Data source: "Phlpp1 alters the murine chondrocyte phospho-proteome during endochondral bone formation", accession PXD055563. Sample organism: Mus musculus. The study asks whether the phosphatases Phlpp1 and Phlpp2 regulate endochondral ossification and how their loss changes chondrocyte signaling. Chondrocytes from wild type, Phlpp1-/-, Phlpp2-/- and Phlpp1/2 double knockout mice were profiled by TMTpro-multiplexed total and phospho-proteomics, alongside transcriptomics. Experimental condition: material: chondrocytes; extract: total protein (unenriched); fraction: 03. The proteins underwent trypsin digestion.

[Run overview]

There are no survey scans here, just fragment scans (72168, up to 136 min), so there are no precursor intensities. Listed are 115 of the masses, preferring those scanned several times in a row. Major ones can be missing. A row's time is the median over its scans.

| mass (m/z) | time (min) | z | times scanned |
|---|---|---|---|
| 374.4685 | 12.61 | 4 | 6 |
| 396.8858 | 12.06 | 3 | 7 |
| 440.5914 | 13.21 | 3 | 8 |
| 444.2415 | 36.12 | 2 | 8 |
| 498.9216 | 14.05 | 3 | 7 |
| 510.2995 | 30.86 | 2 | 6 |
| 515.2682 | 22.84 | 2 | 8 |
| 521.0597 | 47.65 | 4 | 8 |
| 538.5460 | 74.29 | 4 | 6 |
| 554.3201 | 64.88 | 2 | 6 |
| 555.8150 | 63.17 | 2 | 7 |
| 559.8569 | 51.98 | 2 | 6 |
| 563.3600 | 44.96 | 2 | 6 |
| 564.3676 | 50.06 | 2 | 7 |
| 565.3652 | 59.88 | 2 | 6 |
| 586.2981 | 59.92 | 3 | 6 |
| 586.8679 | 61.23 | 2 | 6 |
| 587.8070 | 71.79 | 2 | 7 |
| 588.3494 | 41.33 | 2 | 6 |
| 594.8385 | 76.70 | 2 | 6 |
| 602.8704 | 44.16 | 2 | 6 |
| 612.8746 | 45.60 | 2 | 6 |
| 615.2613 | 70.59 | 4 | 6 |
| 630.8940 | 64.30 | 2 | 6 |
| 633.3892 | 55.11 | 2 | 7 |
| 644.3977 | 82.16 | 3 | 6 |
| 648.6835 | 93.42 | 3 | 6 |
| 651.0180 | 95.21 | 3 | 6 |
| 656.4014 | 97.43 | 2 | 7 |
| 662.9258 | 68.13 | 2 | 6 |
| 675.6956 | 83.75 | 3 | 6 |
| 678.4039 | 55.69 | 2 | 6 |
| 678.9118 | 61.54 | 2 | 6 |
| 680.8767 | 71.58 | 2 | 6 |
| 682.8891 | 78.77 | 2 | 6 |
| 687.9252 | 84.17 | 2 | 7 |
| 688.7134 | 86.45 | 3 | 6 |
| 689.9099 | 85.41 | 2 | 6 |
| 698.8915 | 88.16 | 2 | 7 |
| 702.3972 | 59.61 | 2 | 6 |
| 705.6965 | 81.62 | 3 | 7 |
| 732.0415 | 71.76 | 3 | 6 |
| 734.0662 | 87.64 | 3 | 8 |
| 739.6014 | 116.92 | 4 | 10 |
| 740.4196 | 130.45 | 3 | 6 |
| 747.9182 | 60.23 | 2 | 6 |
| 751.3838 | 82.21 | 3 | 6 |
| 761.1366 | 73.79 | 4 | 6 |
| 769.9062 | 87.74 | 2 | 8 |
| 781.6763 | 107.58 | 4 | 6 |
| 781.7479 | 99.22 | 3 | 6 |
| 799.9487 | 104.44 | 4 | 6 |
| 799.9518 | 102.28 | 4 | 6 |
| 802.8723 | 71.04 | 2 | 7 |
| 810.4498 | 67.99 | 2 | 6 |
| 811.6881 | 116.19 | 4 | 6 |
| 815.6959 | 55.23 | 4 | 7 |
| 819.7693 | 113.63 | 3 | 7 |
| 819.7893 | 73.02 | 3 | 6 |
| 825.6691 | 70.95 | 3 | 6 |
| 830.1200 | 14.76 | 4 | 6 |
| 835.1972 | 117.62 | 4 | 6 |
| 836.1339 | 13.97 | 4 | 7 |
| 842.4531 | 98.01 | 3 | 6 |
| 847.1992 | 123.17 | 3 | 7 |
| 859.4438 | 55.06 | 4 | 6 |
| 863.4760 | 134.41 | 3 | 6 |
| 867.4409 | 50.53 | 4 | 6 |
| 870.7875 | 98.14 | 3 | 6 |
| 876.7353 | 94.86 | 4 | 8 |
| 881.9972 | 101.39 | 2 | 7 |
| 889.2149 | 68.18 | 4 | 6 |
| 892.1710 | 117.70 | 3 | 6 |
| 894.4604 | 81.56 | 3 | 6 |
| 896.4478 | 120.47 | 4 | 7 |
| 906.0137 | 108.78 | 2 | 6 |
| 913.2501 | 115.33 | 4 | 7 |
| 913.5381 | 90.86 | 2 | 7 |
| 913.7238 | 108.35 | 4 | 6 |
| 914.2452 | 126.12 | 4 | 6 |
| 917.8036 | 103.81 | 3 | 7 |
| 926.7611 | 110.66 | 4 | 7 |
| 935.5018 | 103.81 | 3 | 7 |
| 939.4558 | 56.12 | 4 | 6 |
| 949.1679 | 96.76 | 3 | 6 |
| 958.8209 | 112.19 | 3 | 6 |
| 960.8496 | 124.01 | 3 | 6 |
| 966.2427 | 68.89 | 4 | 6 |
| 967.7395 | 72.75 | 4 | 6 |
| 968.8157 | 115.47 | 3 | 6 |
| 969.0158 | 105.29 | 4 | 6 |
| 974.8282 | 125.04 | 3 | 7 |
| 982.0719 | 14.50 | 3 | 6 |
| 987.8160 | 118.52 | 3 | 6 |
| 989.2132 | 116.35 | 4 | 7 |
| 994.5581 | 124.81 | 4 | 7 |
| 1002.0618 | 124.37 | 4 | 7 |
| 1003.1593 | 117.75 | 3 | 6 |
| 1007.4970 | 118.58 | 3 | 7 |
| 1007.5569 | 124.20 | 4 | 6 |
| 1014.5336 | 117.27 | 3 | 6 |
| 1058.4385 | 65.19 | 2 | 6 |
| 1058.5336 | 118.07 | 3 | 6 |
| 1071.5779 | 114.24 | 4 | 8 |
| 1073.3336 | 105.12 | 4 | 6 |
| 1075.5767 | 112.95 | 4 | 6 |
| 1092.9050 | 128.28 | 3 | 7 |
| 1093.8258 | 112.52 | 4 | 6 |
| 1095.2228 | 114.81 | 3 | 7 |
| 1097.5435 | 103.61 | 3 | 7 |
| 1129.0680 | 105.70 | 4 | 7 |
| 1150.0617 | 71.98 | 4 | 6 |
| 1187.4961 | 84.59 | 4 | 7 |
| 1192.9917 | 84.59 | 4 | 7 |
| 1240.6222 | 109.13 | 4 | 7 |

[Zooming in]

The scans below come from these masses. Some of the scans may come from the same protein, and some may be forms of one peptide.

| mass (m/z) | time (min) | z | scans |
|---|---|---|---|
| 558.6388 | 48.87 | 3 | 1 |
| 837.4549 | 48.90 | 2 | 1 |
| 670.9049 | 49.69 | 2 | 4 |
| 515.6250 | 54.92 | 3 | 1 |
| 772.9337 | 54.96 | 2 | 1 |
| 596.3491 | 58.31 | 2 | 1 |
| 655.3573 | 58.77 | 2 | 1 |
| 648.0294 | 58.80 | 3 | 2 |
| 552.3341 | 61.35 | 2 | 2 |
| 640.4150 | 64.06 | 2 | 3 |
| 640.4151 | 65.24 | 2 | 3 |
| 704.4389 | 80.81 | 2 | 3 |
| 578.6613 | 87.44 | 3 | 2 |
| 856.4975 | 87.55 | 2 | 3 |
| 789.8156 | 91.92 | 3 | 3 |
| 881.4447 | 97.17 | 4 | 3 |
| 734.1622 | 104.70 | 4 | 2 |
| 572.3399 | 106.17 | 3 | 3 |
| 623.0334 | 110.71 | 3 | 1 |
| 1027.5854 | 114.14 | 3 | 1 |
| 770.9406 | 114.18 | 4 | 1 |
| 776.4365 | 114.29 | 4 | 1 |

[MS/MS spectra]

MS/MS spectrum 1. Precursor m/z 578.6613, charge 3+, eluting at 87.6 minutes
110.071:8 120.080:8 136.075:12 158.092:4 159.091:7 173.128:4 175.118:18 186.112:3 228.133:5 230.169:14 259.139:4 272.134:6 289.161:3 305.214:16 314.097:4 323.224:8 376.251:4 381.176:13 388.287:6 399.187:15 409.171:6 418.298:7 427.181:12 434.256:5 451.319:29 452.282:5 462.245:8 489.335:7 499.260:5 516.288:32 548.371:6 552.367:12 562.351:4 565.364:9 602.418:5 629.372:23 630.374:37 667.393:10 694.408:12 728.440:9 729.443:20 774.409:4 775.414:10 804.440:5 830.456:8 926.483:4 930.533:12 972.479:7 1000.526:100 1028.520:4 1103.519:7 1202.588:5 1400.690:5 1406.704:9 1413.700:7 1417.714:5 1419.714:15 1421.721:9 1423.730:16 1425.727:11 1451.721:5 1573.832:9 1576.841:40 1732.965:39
Ranking: none found

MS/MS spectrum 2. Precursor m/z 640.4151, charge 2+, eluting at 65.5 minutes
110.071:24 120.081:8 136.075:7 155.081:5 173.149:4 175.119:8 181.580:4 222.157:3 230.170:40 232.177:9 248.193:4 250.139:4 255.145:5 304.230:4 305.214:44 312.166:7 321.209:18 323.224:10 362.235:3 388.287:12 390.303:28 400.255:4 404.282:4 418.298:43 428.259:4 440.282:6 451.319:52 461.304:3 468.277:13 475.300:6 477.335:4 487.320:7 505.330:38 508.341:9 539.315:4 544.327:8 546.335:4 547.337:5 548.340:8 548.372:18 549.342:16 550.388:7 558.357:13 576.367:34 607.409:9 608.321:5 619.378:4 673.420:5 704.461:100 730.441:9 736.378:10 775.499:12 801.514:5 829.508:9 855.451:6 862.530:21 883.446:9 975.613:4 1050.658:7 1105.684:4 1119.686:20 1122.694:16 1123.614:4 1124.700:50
Ranking:
* (+304.21)-ISAPGVK(+304.21), probability 0.99
Peak assignments: {"internal-PG": 155.081, "intact tag": 305.214, "a1": 390.303, "b1": 418.298, "y1": 451.319, "a2": 477.335, "b2-H2O": 487.320, "b2": 505.330, "a3": 548.372, "y2": 550.388, "b3-H2O": 558.357, "b3": 576.367, "y3": 607.409, "b4": 673.420, "y4": 704.461, "b5": 730.441, "y5": 775.499, "a6": 801.514, "b6": 829.508, "y6": 862.530}

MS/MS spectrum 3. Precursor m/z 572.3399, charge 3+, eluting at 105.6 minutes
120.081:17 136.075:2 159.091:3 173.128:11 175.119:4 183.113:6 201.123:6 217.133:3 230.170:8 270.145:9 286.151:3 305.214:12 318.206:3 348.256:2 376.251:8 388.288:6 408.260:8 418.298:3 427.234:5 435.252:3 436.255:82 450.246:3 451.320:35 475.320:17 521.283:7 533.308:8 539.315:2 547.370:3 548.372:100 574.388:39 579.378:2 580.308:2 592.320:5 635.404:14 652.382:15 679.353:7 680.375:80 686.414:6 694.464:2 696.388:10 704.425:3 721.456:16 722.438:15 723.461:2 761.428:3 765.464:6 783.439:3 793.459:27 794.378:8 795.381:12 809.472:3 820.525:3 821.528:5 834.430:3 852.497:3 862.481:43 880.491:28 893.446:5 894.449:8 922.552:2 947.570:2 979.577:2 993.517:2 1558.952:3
Ranking:
* (+304.21)-MPFLSISSPK(+304.21), probability 0.99
Peak assignments: {"Imm-F": 120.081, "internal-LS-CO": 173.128, "internal-LS-H2O": 183.113, "internal-LS": 201.123, "intact tag": 305.214, "y3++": 318.206, "a1": 408.260, "b1": 436.255, "y1": 451.320, "b2": 533.308, "y2": 548.372, "y3": 635.404, "a3": 652.382, "b3": 680.375, "y4-H2O": 704.425, "y4": 722.438, "a4": 765.464, "b4": 793.459, "a5": 852.497, "b5-H2O": 862.481, "b5": 880.491, "y6": 922.552}
Looks chimeric with: (+304.21)-AVVFVVDSAAFQR (3+), giving y1 175.119, y3 450.246, b2 475.320, y4 521.283, b3 574.388, y5 592.320, y6 679.353, b4 721.456, y7 794.378, b5 820.525, y8 893.446

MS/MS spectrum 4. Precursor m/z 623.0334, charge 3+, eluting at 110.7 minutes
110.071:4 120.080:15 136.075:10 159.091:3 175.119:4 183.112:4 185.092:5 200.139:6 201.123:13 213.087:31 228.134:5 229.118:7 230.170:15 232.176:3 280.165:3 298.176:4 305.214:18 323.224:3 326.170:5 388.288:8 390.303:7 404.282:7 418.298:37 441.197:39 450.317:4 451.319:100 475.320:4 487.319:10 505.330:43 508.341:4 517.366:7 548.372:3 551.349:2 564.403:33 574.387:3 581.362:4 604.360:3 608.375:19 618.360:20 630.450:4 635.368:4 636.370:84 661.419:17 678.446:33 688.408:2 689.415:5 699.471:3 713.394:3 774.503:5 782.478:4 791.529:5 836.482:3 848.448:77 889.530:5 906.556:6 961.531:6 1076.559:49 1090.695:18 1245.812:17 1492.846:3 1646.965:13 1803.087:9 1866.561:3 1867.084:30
Ranking: unknown

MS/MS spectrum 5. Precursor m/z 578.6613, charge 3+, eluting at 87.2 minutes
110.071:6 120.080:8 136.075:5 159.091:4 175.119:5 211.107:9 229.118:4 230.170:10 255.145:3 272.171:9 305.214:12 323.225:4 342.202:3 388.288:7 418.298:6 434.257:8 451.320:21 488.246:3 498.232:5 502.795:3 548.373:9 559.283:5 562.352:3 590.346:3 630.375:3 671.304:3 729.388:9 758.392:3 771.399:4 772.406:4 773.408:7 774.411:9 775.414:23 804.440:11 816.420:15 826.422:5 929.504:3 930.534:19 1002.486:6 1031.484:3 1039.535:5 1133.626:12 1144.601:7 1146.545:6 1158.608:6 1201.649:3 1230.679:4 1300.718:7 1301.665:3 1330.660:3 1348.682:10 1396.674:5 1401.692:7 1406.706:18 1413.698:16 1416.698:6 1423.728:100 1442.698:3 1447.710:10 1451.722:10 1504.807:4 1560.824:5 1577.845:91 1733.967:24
Ranking:
* (+304.21)-EVGVDVNFPK(+304.21) plus a sodium ion in place of a proton (+21.982 Da), site not determined, probability 0.40
Peak assignments: {"Imm-F": 120.080, "intact tag": 305.214, "b1": 434.257, "y1": 451.320, "y2": 548.373, "a3": 562.352, "b3": 590.346, "b5": 826.422, "b7": 1039.535, "y8": 1201.649, "y9": 1300.718, "precursor": 1733.967}

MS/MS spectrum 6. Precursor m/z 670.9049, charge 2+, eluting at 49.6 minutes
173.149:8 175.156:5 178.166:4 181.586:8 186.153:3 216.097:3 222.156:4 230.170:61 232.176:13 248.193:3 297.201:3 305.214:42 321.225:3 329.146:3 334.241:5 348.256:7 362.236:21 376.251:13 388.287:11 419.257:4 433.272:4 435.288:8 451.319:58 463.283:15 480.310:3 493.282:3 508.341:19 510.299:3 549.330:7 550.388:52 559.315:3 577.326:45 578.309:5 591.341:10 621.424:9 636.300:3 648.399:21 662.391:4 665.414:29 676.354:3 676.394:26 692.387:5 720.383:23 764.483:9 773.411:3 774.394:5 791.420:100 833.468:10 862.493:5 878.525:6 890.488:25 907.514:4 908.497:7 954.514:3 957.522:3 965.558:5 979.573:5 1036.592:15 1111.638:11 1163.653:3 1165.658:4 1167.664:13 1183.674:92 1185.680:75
Ranking:
* (+304.21)-GTNVDVK(+304.21), probability 0.99
Peak assignments: {"internal-TN": 216.097, "intact tag": 305.214, "internal-NVD": 329.146, "a1": 334.241, "b1": 362.236, "a2": 435.288, "y1": 451.319, "b2": 463.283, "a3": 549.330, "y2": 550.388, "b3-H2O": 559.315, "b3": 577.326, "a4": 648.399, "precursor-NH3++": 662.391, "y3": 665.414, "b4": 676.394, "y4": 764.483, "b5-H2O": 773.411, "b5-NH3": 774.394, "b5": 791.420, "a6": 862.493, "y5": 878.525, "b6": 890.488, "y6": 979.573}

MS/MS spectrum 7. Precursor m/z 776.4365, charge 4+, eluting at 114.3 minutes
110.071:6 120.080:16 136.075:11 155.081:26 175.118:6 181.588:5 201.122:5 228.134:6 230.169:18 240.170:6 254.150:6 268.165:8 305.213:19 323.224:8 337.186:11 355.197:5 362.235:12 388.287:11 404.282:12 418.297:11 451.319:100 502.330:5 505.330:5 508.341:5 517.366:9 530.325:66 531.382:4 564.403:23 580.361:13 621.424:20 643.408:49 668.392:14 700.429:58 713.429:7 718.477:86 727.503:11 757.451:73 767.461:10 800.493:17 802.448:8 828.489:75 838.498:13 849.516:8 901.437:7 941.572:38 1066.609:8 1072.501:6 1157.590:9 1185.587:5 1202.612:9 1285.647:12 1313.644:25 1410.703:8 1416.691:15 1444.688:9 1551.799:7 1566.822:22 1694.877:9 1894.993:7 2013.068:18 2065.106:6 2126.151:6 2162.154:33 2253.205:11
Ranking:
* (+304.21)-GPAIGGALPGISIQGPEGNLQMPGIK(+304.21) and a sodium ion in place of a proton (+21.982 Da), position not fixed by the fragments, probability 0.90
Peak assignments: {"internal-PG": 155.081, "internal-IS": 201.122, "internal-NL": 228.134, "internal-LPG": 268.165, "intact tag": 305.213, "internal-PGIS": 355.197, "b1": 362.235, "y1": 451.319, "a3": 502.330, "b3": 530.325, "y2": 564.403, "y3": 621.424, "b4": 643.408, "b5": 700.429, "y4": 718.477, "b6": 757.451, "a7": 800.493, "b7": 828.489, "y5": 849.516, "b8": 941.572, "y12": 1566.822, "y13": 1694.877, "y15": 1894.993, "b19": 2013.068, "y17": 2065.106, "b20": 2126.151, "y18": 2162.154}

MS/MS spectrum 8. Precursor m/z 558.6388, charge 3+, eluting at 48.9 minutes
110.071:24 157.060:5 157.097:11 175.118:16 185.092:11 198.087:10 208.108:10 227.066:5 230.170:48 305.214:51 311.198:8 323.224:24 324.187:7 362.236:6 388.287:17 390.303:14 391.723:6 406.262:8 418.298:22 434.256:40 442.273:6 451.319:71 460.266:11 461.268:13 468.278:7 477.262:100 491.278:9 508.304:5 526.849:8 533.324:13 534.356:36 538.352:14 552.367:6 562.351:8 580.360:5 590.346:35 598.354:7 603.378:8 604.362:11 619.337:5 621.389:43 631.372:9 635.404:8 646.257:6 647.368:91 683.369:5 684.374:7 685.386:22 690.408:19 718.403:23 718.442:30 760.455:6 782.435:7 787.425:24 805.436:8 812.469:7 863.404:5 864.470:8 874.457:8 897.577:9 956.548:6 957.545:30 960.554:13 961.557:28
Ranking:
* (+304.21)-GDLGASSPSM(+15.99)K(+304.21), probability 0.99
Peak assignments: {"intact tag": 305.214, "b1": 362.236, "y4++": 391.723, "y1": 451.319, "b2": 477.262, "y2-CH4SO": 534.356, "a3": 562.351, "b3": 590.346, "y2": 598.354, "y3-CH4SO": 621.389, "b4": 647.368, "y3": 685.386, "a5": 690.408, "b5": 718.403, "y4-CH4SO": 718.442, "y4": 782.435, "b6-H2O": 787.425, "b6": 805.436, "b7-H2O": 874.457}

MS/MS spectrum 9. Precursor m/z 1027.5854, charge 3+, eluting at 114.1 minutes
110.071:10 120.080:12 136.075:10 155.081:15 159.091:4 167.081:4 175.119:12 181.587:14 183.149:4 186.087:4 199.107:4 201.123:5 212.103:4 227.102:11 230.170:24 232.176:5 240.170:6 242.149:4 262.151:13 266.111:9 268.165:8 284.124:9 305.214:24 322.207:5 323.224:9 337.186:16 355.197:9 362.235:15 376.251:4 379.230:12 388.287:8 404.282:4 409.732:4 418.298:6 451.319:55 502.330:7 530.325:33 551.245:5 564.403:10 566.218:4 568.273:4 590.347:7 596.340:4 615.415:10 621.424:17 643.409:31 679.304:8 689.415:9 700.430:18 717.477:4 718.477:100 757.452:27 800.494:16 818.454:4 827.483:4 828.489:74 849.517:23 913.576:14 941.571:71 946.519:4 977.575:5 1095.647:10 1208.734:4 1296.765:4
Compared with scan 7, the neutral mass is about 21.98 Da lighter. Shared peaks include scan 7's b6, b7, b8, y1, y2, y3, y4 and y5.
Ranking:
* (+304.21)-GPAIGGALPGISIQGPEGNLQMPGIK(+304.21), probability 0.99
Peak assignments: {"internal-PG": 155.081, "internal-QG": 186.087, "internal-PE-CO": 199.107, "internal-IS": 201.123, "internal-PE": 227.102, "internal-IQ": 242.149, "internal-GPE-H2O": 266.111, "internal-LPG": 268.165, "internal-GPE": 284.124, "intact tag": 305.214, "internal-PGIS": 355.197, "b1": 362.235, "y1": 451.319, "a3": 502.330, "b3": 530.325, "y2": 564.403, "internal-PGISIQ": 596.340, "a4": 615.415, "y3": 621.424, "b4": 643.409, "b5": 700.430, "y4": 718.477, "b6": 757.452, "a7": 800.494, "b7": 828.489, "y5": 849.517, "a8": 913.576, "b8": 941.571, "y6": 977.575, "b10": 1095.647, "b11": 1208.734}

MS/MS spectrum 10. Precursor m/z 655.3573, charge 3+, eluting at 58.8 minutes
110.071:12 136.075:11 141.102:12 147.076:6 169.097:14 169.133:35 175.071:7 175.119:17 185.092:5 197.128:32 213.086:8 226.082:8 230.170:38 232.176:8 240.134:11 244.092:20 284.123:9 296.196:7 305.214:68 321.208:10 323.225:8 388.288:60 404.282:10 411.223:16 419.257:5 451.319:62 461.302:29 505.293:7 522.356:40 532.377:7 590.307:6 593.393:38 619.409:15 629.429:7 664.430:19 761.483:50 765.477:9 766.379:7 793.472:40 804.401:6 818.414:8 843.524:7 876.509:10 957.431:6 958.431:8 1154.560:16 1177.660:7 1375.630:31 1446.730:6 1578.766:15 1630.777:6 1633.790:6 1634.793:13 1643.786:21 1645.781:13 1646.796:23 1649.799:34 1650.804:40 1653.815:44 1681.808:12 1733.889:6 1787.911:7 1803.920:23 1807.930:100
Ranking: no reliable match

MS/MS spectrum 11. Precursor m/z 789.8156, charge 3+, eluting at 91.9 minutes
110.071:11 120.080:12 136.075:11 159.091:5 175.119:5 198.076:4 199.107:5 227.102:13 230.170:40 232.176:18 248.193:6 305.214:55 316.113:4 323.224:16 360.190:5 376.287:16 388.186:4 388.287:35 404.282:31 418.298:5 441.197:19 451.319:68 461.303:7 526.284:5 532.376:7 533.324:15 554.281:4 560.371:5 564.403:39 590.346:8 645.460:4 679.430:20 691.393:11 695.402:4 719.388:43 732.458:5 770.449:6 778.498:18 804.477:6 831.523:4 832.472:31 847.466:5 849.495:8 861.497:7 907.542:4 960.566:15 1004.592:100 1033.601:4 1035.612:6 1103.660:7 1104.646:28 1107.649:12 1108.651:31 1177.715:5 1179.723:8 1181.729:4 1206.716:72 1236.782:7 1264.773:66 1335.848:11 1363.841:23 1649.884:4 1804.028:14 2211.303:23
Ranking:
* (+304.21)-VEGEIK(+304.21)VPEVDIK(+304.21), probability 0.99
Peak assignments: {"internal-PE-CO": 199.107, "internal-PE": 227.102, "intact tag": 305.214, "internal-EGE": 316.113, "a1": 376.287, "b1": 404.282, "internal-PEVD": 441.197, "y1": 451.319, "internal-K(+304.21)V": 532.376, "b2": 533.324, "internal-PEVDI": 554.281, "y2": 564.403, "b3": 590.346, "internal-IK(+304.21)V": 645.460, "y3": 679.430, "a4": 691.393, "b4": 719.388, "internal-GEIK(+304.21)": 732.458, "y4": 778.498, "a5": 804.477, "b5": 832.472, "y5": 907.542, "y6": 1004.592, "y7": 1103.660, "a6": 1236.782, "b6": 1264.773, "a7": 1335.848, "b7": 1363.841, "b11": 1804.028}

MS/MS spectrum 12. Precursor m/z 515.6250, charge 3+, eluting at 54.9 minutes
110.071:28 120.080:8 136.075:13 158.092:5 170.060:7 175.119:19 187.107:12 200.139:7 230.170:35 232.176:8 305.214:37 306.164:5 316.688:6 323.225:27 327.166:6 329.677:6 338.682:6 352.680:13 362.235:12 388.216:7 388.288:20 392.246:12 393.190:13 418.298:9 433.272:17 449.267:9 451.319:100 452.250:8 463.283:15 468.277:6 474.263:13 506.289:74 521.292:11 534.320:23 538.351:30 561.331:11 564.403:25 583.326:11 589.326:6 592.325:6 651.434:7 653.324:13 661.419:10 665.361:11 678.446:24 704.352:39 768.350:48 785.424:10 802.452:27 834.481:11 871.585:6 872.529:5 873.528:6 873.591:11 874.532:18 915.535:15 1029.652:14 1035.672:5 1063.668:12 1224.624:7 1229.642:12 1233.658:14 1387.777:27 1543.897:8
Ranking:
* (+304.21)-GSGM(+15.99)DVNLK(+304.21), probability 0.99
Peak assignments: {"intact tag": 305.214, "b1": 362.235, "b2": 449.267, "y1": 451.319, "b3": 506.289, "y2": 564.403, "b4-CH4SO": 589.326, "b4": 653.324, "y3-NH3": 661.419, "y3": 678.446, "b5-CH4SO": 704.352, "b5": 768.350, "y5-H2O": 874.532}

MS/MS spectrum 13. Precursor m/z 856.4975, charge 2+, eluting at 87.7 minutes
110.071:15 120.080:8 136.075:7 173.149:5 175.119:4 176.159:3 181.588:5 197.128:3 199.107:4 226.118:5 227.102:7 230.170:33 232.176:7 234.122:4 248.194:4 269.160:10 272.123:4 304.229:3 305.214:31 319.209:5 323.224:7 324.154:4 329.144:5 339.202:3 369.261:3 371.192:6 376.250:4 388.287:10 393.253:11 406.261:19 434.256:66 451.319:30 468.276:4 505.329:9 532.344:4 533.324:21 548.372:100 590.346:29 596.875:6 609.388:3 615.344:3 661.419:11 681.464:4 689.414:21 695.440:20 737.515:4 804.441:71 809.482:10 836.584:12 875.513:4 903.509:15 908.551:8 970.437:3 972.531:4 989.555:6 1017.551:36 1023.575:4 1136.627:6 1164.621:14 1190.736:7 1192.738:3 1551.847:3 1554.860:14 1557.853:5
Ranking:
* (+304.21)-EVGVDVNFPK(+304.21), probability 0.99
Peak assignments: {"Imm-F": 120.080, "internal-GVD": 272.123, "intact tag": 305.214, "internal-DVN": 329.144, "internal-VGVD": 371.192, "a1": 406.261, "b1": 434.256, "y1": 451.319, "a2": 505.329, "b2": 533.324, "y2": 548.372, "b3": 590.346, "a4": 661.419, "b4": 689.414, "y3": 695.440, "b5": 804.441, "y4": 809.482, "a6": 875.513, "b6": 903.509, "y5": 908.551, "a7": 989.555, "b7": 1017.551, "y6": 1023.575, "a8": 1136.627, "b8": 1164.621}

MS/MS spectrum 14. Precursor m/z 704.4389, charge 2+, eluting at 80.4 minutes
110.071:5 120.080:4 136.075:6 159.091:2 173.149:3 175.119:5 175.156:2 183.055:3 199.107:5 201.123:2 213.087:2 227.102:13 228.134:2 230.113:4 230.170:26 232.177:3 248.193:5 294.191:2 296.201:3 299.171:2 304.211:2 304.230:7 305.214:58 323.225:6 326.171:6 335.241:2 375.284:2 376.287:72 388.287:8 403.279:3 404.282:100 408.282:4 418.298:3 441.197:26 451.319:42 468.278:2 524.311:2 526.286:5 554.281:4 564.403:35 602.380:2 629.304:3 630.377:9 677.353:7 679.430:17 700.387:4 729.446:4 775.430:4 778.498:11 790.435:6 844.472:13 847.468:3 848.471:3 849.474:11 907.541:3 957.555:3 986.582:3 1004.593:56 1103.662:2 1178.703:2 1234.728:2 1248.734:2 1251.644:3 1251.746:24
Compared with scan 11, the neutral mass is about 959.56 Da lighter. The peaks in common include scan 11's b1, y1, y2, y3, y4, y5 and y6. Shifted by that mass: that scan's b11 to 844.472 (b5 here).
Ranking:
* (+304.21)-VPEVDIK(+304.21), probability 0.99
Peak assignments: {"internal-PE-CO": 199.107, "internal-PE": 227.102, "intact tag": 305.214, "internal-PEV": 326.171, "a1": 376.287, "b1": 404.282, "internal-PEVD": 441.197, "y1": 451.319, "internal-PEVDI": 554.281, "y2": 564.403, "a3": 602.380, "b3": 630.377, "y3": 679.430, "b4": 729.446, "y4": 778.498, "b5": 844.472, "y5": 907.541, "b6": 957.555, "y6-H2O": 986.582, "y6": 1004.593}

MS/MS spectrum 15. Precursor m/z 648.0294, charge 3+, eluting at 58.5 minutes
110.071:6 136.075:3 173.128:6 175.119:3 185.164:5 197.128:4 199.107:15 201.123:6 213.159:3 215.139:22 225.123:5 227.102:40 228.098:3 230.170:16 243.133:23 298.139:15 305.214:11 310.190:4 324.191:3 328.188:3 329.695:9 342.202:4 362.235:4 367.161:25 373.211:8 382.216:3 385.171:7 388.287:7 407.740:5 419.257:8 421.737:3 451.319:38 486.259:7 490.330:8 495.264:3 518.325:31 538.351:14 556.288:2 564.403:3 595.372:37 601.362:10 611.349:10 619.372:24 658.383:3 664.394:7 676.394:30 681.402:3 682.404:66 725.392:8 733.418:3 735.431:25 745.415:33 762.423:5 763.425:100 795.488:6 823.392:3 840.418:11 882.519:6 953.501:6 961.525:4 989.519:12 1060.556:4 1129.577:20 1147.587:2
Ranking:
* (+304.21)-GGVTGSPEASISGSK(+304.21), probability 0.99
Peak assignments: {"internal-VT-CO": 173.128, "internal-PE-CO": 199.107, "internal-VT": 201.123, "internal-PE": 227.102, "internal-PEA": 298.139, "intact tag": 305.214, "b1": 362.235, "internal-SPEA": 385.171, "b2": 419.257, "y1": 451.319, "a3": 490.330, "b3": 518.325, "y2": 538.351, "y3": 595.372, "b4-H2O": 601.362, "b4": 619.372, "b5-H2O": 658.383, "y4-H2O": 664.394, "b5": 676.394, "y4": 682.404, "a6": 735.431, "b6-H2O": 745.415, "b6": 763.425, "y5": 795.488, "y6": 882.519, "a8": 961.525, "b8": 989.519, "b9": 1060.556, "b10-H2O": 1129.577, "b10": 1147.587}

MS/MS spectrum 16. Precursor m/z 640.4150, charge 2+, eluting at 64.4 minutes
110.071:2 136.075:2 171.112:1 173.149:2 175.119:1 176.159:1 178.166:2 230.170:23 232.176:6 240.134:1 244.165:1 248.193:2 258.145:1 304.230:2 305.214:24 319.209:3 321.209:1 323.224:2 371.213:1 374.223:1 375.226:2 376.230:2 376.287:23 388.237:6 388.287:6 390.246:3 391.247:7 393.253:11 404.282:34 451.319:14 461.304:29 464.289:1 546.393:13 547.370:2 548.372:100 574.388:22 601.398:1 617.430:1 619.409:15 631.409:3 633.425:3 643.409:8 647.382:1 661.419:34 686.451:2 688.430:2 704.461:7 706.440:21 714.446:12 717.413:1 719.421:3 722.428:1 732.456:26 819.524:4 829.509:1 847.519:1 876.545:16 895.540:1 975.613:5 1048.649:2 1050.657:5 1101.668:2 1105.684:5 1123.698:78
Ranking:
* (+304.21)-VGISAPK(+304.21), probability 0.99
Peak assignments: {"internal-GI": 171.112, "internal-GIS-H2O": 240.134, "internal-GIS": 258.145, "intact tag": 305.214, "a1": 376.287, "b1": 404.282, "y1": 451.319, "b2": 461.304, "a3": 546.393, "y2": 548.372, "b3": 574.388, "y3-H2O": 601.398, "y3": 619.409, "precursor-H2O++": 631.409, "a4": 633.425, "b4-H2O": 643.409, "b4": 661.419, "y4-H2O": 688.430, "a5": 704.461, "y4": 706.440, "b5-H2O": 714.446, "b5": 732.456, "y5": 819.524, "b6": 829.509, "y6": 876.545}

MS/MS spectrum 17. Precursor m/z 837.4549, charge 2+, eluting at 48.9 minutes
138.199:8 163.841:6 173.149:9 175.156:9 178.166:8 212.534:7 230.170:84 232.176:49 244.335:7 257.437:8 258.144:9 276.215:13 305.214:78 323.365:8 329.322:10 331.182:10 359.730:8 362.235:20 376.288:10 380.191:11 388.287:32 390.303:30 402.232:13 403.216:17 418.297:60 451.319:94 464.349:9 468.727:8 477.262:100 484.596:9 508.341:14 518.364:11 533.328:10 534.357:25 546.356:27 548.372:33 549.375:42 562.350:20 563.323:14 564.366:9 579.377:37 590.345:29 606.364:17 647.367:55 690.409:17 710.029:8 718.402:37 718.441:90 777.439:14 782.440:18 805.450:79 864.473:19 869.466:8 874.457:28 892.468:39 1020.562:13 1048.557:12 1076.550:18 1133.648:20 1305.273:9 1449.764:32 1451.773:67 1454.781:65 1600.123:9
Same neutral mass as scan 8, at another charge and at about the same time. Recurring here: scan 8's b1, b2, b3, b4, b5, y1 and y4.
Ranking:
* (+304.21)-GDLGASSPSM(+15.99)K(+304.21), probability 0.99
Peak assignments: {"intact tag": 305.214, "b1": 362.235, "y1": 451.319, "b2": 477.262, "y2-CH4SO": 534.357, "a3": 562.350, "b3": 590.345, "b4": 647.367, "a5": 690.409, "b5": 718.402, "y4-CH4SO": 718.441, "y4": 782.440, "precursor-CH4SO++": 805.450, "a7": 864.473, "y5": 869.466, "b7-H2O": 874.457, "b7": 892.468, "y8-CH4SO": 1020.562, "a9": 1048.557, "b9": 1076.550, "y9-CH4SO": 1133.648}

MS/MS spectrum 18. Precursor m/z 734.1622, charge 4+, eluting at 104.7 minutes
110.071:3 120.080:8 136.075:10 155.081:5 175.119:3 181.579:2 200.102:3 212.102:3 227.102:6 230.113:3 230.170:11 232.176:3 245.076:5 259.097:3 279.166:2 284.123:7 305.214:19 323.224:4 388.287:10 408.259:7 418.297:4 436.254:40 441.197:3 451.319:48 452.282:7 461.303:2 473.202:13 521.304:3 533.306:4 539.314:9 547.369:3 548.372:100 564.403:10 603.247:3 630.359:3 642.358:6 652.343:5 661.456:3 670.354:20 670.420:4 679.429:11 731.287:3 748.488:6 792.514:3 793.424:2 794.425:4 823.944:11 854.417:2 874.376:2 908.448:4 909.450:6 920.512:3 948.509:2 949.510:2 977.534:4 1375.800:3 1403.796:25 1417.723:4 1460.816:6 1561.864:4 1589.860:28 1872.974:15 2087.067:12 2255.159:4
Ranking:
* (+304.21)-FSMPGFK(+304.21)GEGPEVDVSLPK(+304.21), probability 0.99
Peak assignments: {"Imm-F": 120.080, "internal-PG": 155.081, "internal-PE": 227.102, "internal-EGP": 284.123, "intact tag": 305.214, "internal-PEVD": 441.197, "y1": 451.319, "b1": 452.282, "b2-H2O": 521.304, "b2": 539.314, "y2": 548.372, "a3": 642.358, "b3-H2O": 652.343, "y3": 661.456, "b3": 670.354, "y4": 748.488, "b10++": 823.944, "internal-PGFK(+304.21)GE": 920.512, "a7": 1375.800, "b7": 1403.796, "b8": 1460.816, "a9": 1561.864, "b9": 1589.860, "b12": 1872.974, "b14": 2087.067, "b16-H2O": 2255.159}

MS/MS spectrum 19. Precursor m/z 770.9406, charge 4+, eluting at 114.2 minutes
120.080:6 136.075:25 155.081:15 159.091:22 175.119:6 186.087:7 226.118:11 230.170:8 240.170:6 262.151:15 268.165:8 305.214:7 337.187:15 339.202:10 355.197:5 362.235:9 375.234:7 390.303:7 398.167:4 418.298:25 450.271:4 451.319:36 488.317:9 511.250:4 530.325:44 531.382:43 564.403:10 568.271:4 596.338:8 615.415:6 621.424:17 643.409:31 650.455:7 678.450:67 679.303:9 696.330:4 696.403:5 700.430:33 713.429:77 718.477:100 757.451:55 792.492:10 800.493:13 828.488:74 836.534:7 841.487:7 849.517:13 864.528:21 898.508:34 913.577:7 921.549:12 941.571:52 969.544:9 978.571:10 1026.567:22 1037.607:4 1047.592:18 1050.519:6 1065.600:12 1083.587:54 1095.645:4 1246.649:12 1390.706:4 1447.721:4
Same neutral mass as scan 9, in a different charge state and at about the same time. Recurring here: that scan's b7, b8, b10, y1, y2, y3, y4 and y5.
Ranking:
* (+304.21)-GPAIGGALPGISIQGPEGNLQMPGIK(+304.21), probability 0.99
Peak assignments: {"internal-GGA": 186.087, "internal-LPG": 268.165, "intact tag": 305.214, "internal-PAIG": 339.202, "internal-PGIS": 355.197, "b1": 362.235, "internal-PEGN": 398.167, "y1": 451.319, "internal-PEGNL": 511.250, "b3": 530.325, "y2": 564.403, "internal-PGISIQ": 596.338, "a4": 615.415, "y3": 621.424, "b4": 643.409, "b5": 700.430, "y4": 718.477, "b6": 757.451, "a7": 800.493, "b7": 828.488, "y5": 849.517, "a8": 913.577, "b8": 941.571, "b10": 1095.645}

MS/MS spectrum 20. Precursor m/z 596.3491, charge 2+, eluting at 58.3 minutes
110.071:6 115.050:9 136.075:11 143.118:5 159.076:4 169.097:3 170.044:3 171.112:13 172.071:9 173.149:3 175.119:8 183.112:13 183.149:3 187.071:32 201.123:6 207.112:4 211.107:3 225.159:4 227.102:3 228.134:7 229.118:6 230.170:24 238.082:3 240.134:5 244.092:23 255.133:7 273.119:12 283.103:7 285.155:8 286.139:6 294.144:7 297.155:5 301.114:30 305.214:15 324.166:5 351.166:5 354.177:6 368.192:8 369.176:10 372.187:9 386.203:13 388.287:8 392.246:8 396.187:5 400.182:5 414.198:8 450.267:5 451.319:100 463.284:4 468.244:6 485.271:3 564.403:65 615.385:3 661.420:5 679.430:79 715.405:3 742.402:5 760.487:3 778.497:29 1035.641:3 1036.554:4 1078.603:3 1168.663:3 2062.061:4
Ranking:
* LGGGEVDLK(+304.21), probability 0.99
Peak assignments: {"internal-GG": 115.050, "a2": 143.118, "internal-GE-CO": 159.076, "b2": 171.112, "internal-GGG": 172.071, "internal-GE": 187.071, "internal-EV-CO": 201.123, "internal-EV-H2O": 211.107, "b3": 228.134, "internal-EV": 229.118, "internal-GGE": 244.092, "b4": 285.155, "internal-GEV": 286.139, "internal-GGGE": 301.114, "intact tag": 305.214, "a5": 386.203, "b5-H2O": 396.187, "b5": 414.198, "y1": 451.319, "y2": 564.403, "y3-H2O": 661.420, "y3": 679.430, "y4-H2O": 760.487, "y4": 778.497, "y8": 1078.603}

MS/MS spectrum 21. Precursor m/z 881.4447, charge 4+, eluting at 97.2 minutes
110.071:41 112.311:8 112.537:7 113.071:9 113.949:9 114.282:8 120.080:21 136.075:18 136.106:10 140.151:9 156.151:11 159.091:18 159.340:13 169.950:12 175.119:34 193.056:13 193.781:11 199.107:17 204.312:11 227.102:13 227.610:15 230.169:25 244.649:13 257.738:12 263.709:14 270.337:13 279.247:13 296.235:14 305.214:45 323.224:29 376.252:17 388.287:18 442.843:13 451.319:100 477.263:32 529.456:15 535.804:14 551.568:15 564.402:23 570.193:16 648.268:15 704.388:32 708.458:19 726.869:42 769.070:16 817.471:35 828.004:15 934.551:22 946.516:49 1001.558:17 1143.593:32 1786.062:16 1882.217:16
Ranking:
* (+304.21)-GDINIEGPSM(+15.99)NIEGPELNVEC(+57.02)PEGSLK(+304.21), probability 0.90
Peak assignments: {"intact tag": 305.214, "y1": 451.319, "b2": 477.263, "y2": 564.402, "b4": 704.388, "y4": 708.458, "b5": 817.471, "y6": 934.551, "b6": 946.516}

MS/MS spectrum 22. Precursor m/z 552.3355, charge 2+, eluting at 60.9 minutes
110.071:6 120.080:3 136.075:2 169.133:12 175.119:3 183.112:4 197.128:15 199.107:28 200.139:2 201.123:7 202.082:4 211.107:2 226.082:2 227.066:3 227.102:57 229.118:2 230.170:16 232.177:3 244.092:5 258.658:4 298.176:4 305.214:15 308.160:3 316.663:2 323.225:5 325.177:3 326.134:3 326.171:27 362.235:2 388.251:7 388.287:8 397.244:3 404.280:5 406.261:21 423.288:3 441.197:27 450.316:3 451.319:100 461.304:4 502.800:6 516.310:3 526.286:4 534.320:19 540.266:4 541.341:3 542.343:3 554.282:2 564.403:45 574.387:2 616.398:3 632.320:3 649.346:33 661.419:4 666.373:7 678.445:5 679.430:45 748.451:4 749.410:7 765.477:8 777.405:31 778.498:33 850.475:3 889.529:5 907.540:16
Against scan 14, the neutral mass is about 304.21 Da lighter. Recurring here: scan 14's y1, y2, y3, y4 and y5. Moved by the same mass: scan 14's b3 to 326.171, b5 to 540.266.
Ranking:
* VPEVDIK(+304.21), probability 0.99
Peak assignments: {"a2": 169.133, "b2": 197.128, "internal-PE-CO": 199.107, "internal-EV-CO": 201.123, "internal-EV-H2O": 211.107, "internal-PE": 227.102, "internal-EV": 229.118, "a3": 298.176, "intact tag": 305.214, "b3-H2O": 308.160, "b3": 326.171, "internal-PEVD": 441.197, "y1": 451.319, "y6++": 502.800, "b5": 540.266, "internal-PEVDI": 554.282, "y2": 564.403, "y3-H2O": 661.419, "y3": 679.430, "y4": 778.498, "y5-H2O": 889.529, "y5": 907.540}

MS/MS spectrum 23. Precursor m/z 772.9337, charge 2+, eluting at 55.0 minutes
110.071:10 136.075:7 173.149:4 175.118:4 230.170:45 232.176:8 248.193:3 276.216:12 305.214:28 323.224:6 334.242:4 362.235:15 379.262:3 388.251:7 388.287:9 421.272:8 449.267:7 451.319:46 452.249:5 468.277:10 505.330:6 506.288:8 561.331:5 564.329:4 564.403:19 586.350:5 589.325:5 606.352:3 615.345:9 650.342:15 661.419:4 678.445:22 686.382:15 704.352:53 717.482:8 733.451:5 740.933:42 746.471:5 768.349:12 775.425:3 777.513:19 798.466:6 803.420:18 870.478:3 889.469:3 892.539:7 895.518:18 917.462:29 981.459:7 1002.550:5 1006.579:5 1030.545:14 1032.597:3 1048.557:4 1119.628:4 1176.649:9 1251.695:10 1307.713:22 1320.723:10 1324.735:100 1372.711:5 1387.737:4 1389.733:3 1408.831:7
Same neutral mass as scan 12, in a different charge state and at about the same time. Recurring here: scan 12's b1, b2, b3, b5, y1, y2 and y3.
Ranking:
* (+304.21)-GSGM(+15.99)DVNLK(+304.21), probability 0.99
Peak assignments: {"intact tag": 305.214, "a1": 334.242, "b1": 362.235, "a2": 421.272, "b2": 449.267, "y1": 451.319, "b3": 506.288, "y2": 564.403, "b4-CH4SO": 589.325, "y3-NH3": 661.419, "y3": 678.445, "b5-CH4SO": 704.352, "precursor-CH4SO++": 740.933, "b5": 768.349, "y4": 777.513, "b6-CH4SO": 803.420, "y5": 892.539, "b7-CH4SO": 917.462, "b7": 981.459, "b8-CH4SO": 1030.545, "y7-CH4SO": 1032.597, "y8-CH4SO": 1119.628}

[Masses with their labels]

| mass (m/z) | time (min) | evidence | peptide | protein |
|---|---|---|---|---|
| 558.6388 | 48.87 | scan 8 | (+304.21)-GDLGASSPSM(+15.99)K(+304.21) | Ahnak |
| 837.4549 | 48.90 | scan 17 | (+304.21)-GDLGASSPSM(+15.99)K(+304.21) | Ahnak |
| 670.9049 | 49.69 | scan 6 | (+304.21)-GTNVDVK(+304.21) | Ahnak |
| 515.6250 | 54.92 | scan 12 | (+304.21)-GSGM(+15.99)DVNLK(+304.21) | Ahnak |
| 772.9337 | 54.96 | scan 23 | (+304.21)-GSGM(+15.99)DVNLK(+304.21) | Ahnak |
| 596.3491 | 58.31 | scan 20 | LGGGEVDLK(+304.21) | Ahnak |
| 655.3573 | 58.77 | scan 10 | unassigned | - |
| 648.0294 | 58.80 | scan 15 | (+304.21)-GGVTGSPEASISGSK(+304.21) | Ahnak |
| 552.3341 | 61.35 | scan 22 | VPEVDIK(+304.21) | Ahnak |
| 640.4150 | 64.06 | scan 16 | (+304.21)-VGISAPK(+304.21) | Ahnak |
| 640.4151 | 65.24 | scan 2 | (+304.21)-ISAPGVK(+304.21) | Ahnak |
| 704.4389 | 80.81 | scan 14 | (+304.21)-VPEVDIK(+304.21) | Ahnak |
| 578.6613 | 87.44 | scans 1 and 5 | (+304.21)-EVGVDVNFPK(+304.21) with a sodium ion in place of a proton (+21.982 Da); the site is not settled (only a guess) | Ahnak, if the peptide is right |
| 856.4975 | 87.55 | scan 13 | (+304.21)-EVGVDVNFPK(+304.21) | Ahnak |
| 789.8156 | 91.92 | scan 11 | (+304.21)-VEGEIK(+304.21)VPEVDIK(+304.21) | Ahnak |
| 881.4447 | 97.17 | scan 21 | (+304.21)-GDINIEGPSM(+15.99)NIEGPELNVEC(+57.02)PEGSLK(+304.21) | Ahnak |
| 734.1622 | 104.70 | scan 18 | (+304.21)-FSMPGFK(+304.21)GEGPEVDVSLPK(+304.21) | Ahnak |
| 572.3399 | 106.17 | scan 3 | (+304.21)-MPFLSISSPK(+304.21) | Ahnak |
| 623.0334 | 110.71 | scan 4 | unassigned | - |
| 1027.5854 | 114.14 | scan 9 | (+304.21)-GPAIGGALPGISIQGPEGNLQMPGIK(+304.21) | Ahnak |
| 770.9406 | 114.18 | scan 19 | (+304.21)-GPAIGGALPGISIQGPEGNLQMPGIK(+304.21) | Ahnak |
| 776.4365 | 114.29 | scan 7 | (+304.21)-GPAIGGALPGISIQGPEGNLQMPGIK(+304.21) and a sodium ion in place of a proton (+21.982 Da), position not fixed by the fragments | Ahnak |

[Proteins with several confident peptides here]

- Scans 2, 3, 6, 7, 8, 9, 11, 12, 13, 14, 15, 16, 17, 18, 19, 20, 21, 22 and 23: 14 peptides of AHNAK nucleoprotein (Ahnak, E9Q616). These scans cover residues 1931-1937, 2590-2602, 3133-3142, 3229-3255, 3338-3356, 4708-4723, 5021-5027, 5093-5103, 5215-5223, 5253-5278, 5450-5459 and 5499-5513 of its 5656 residues. Scan 5 may belong here too.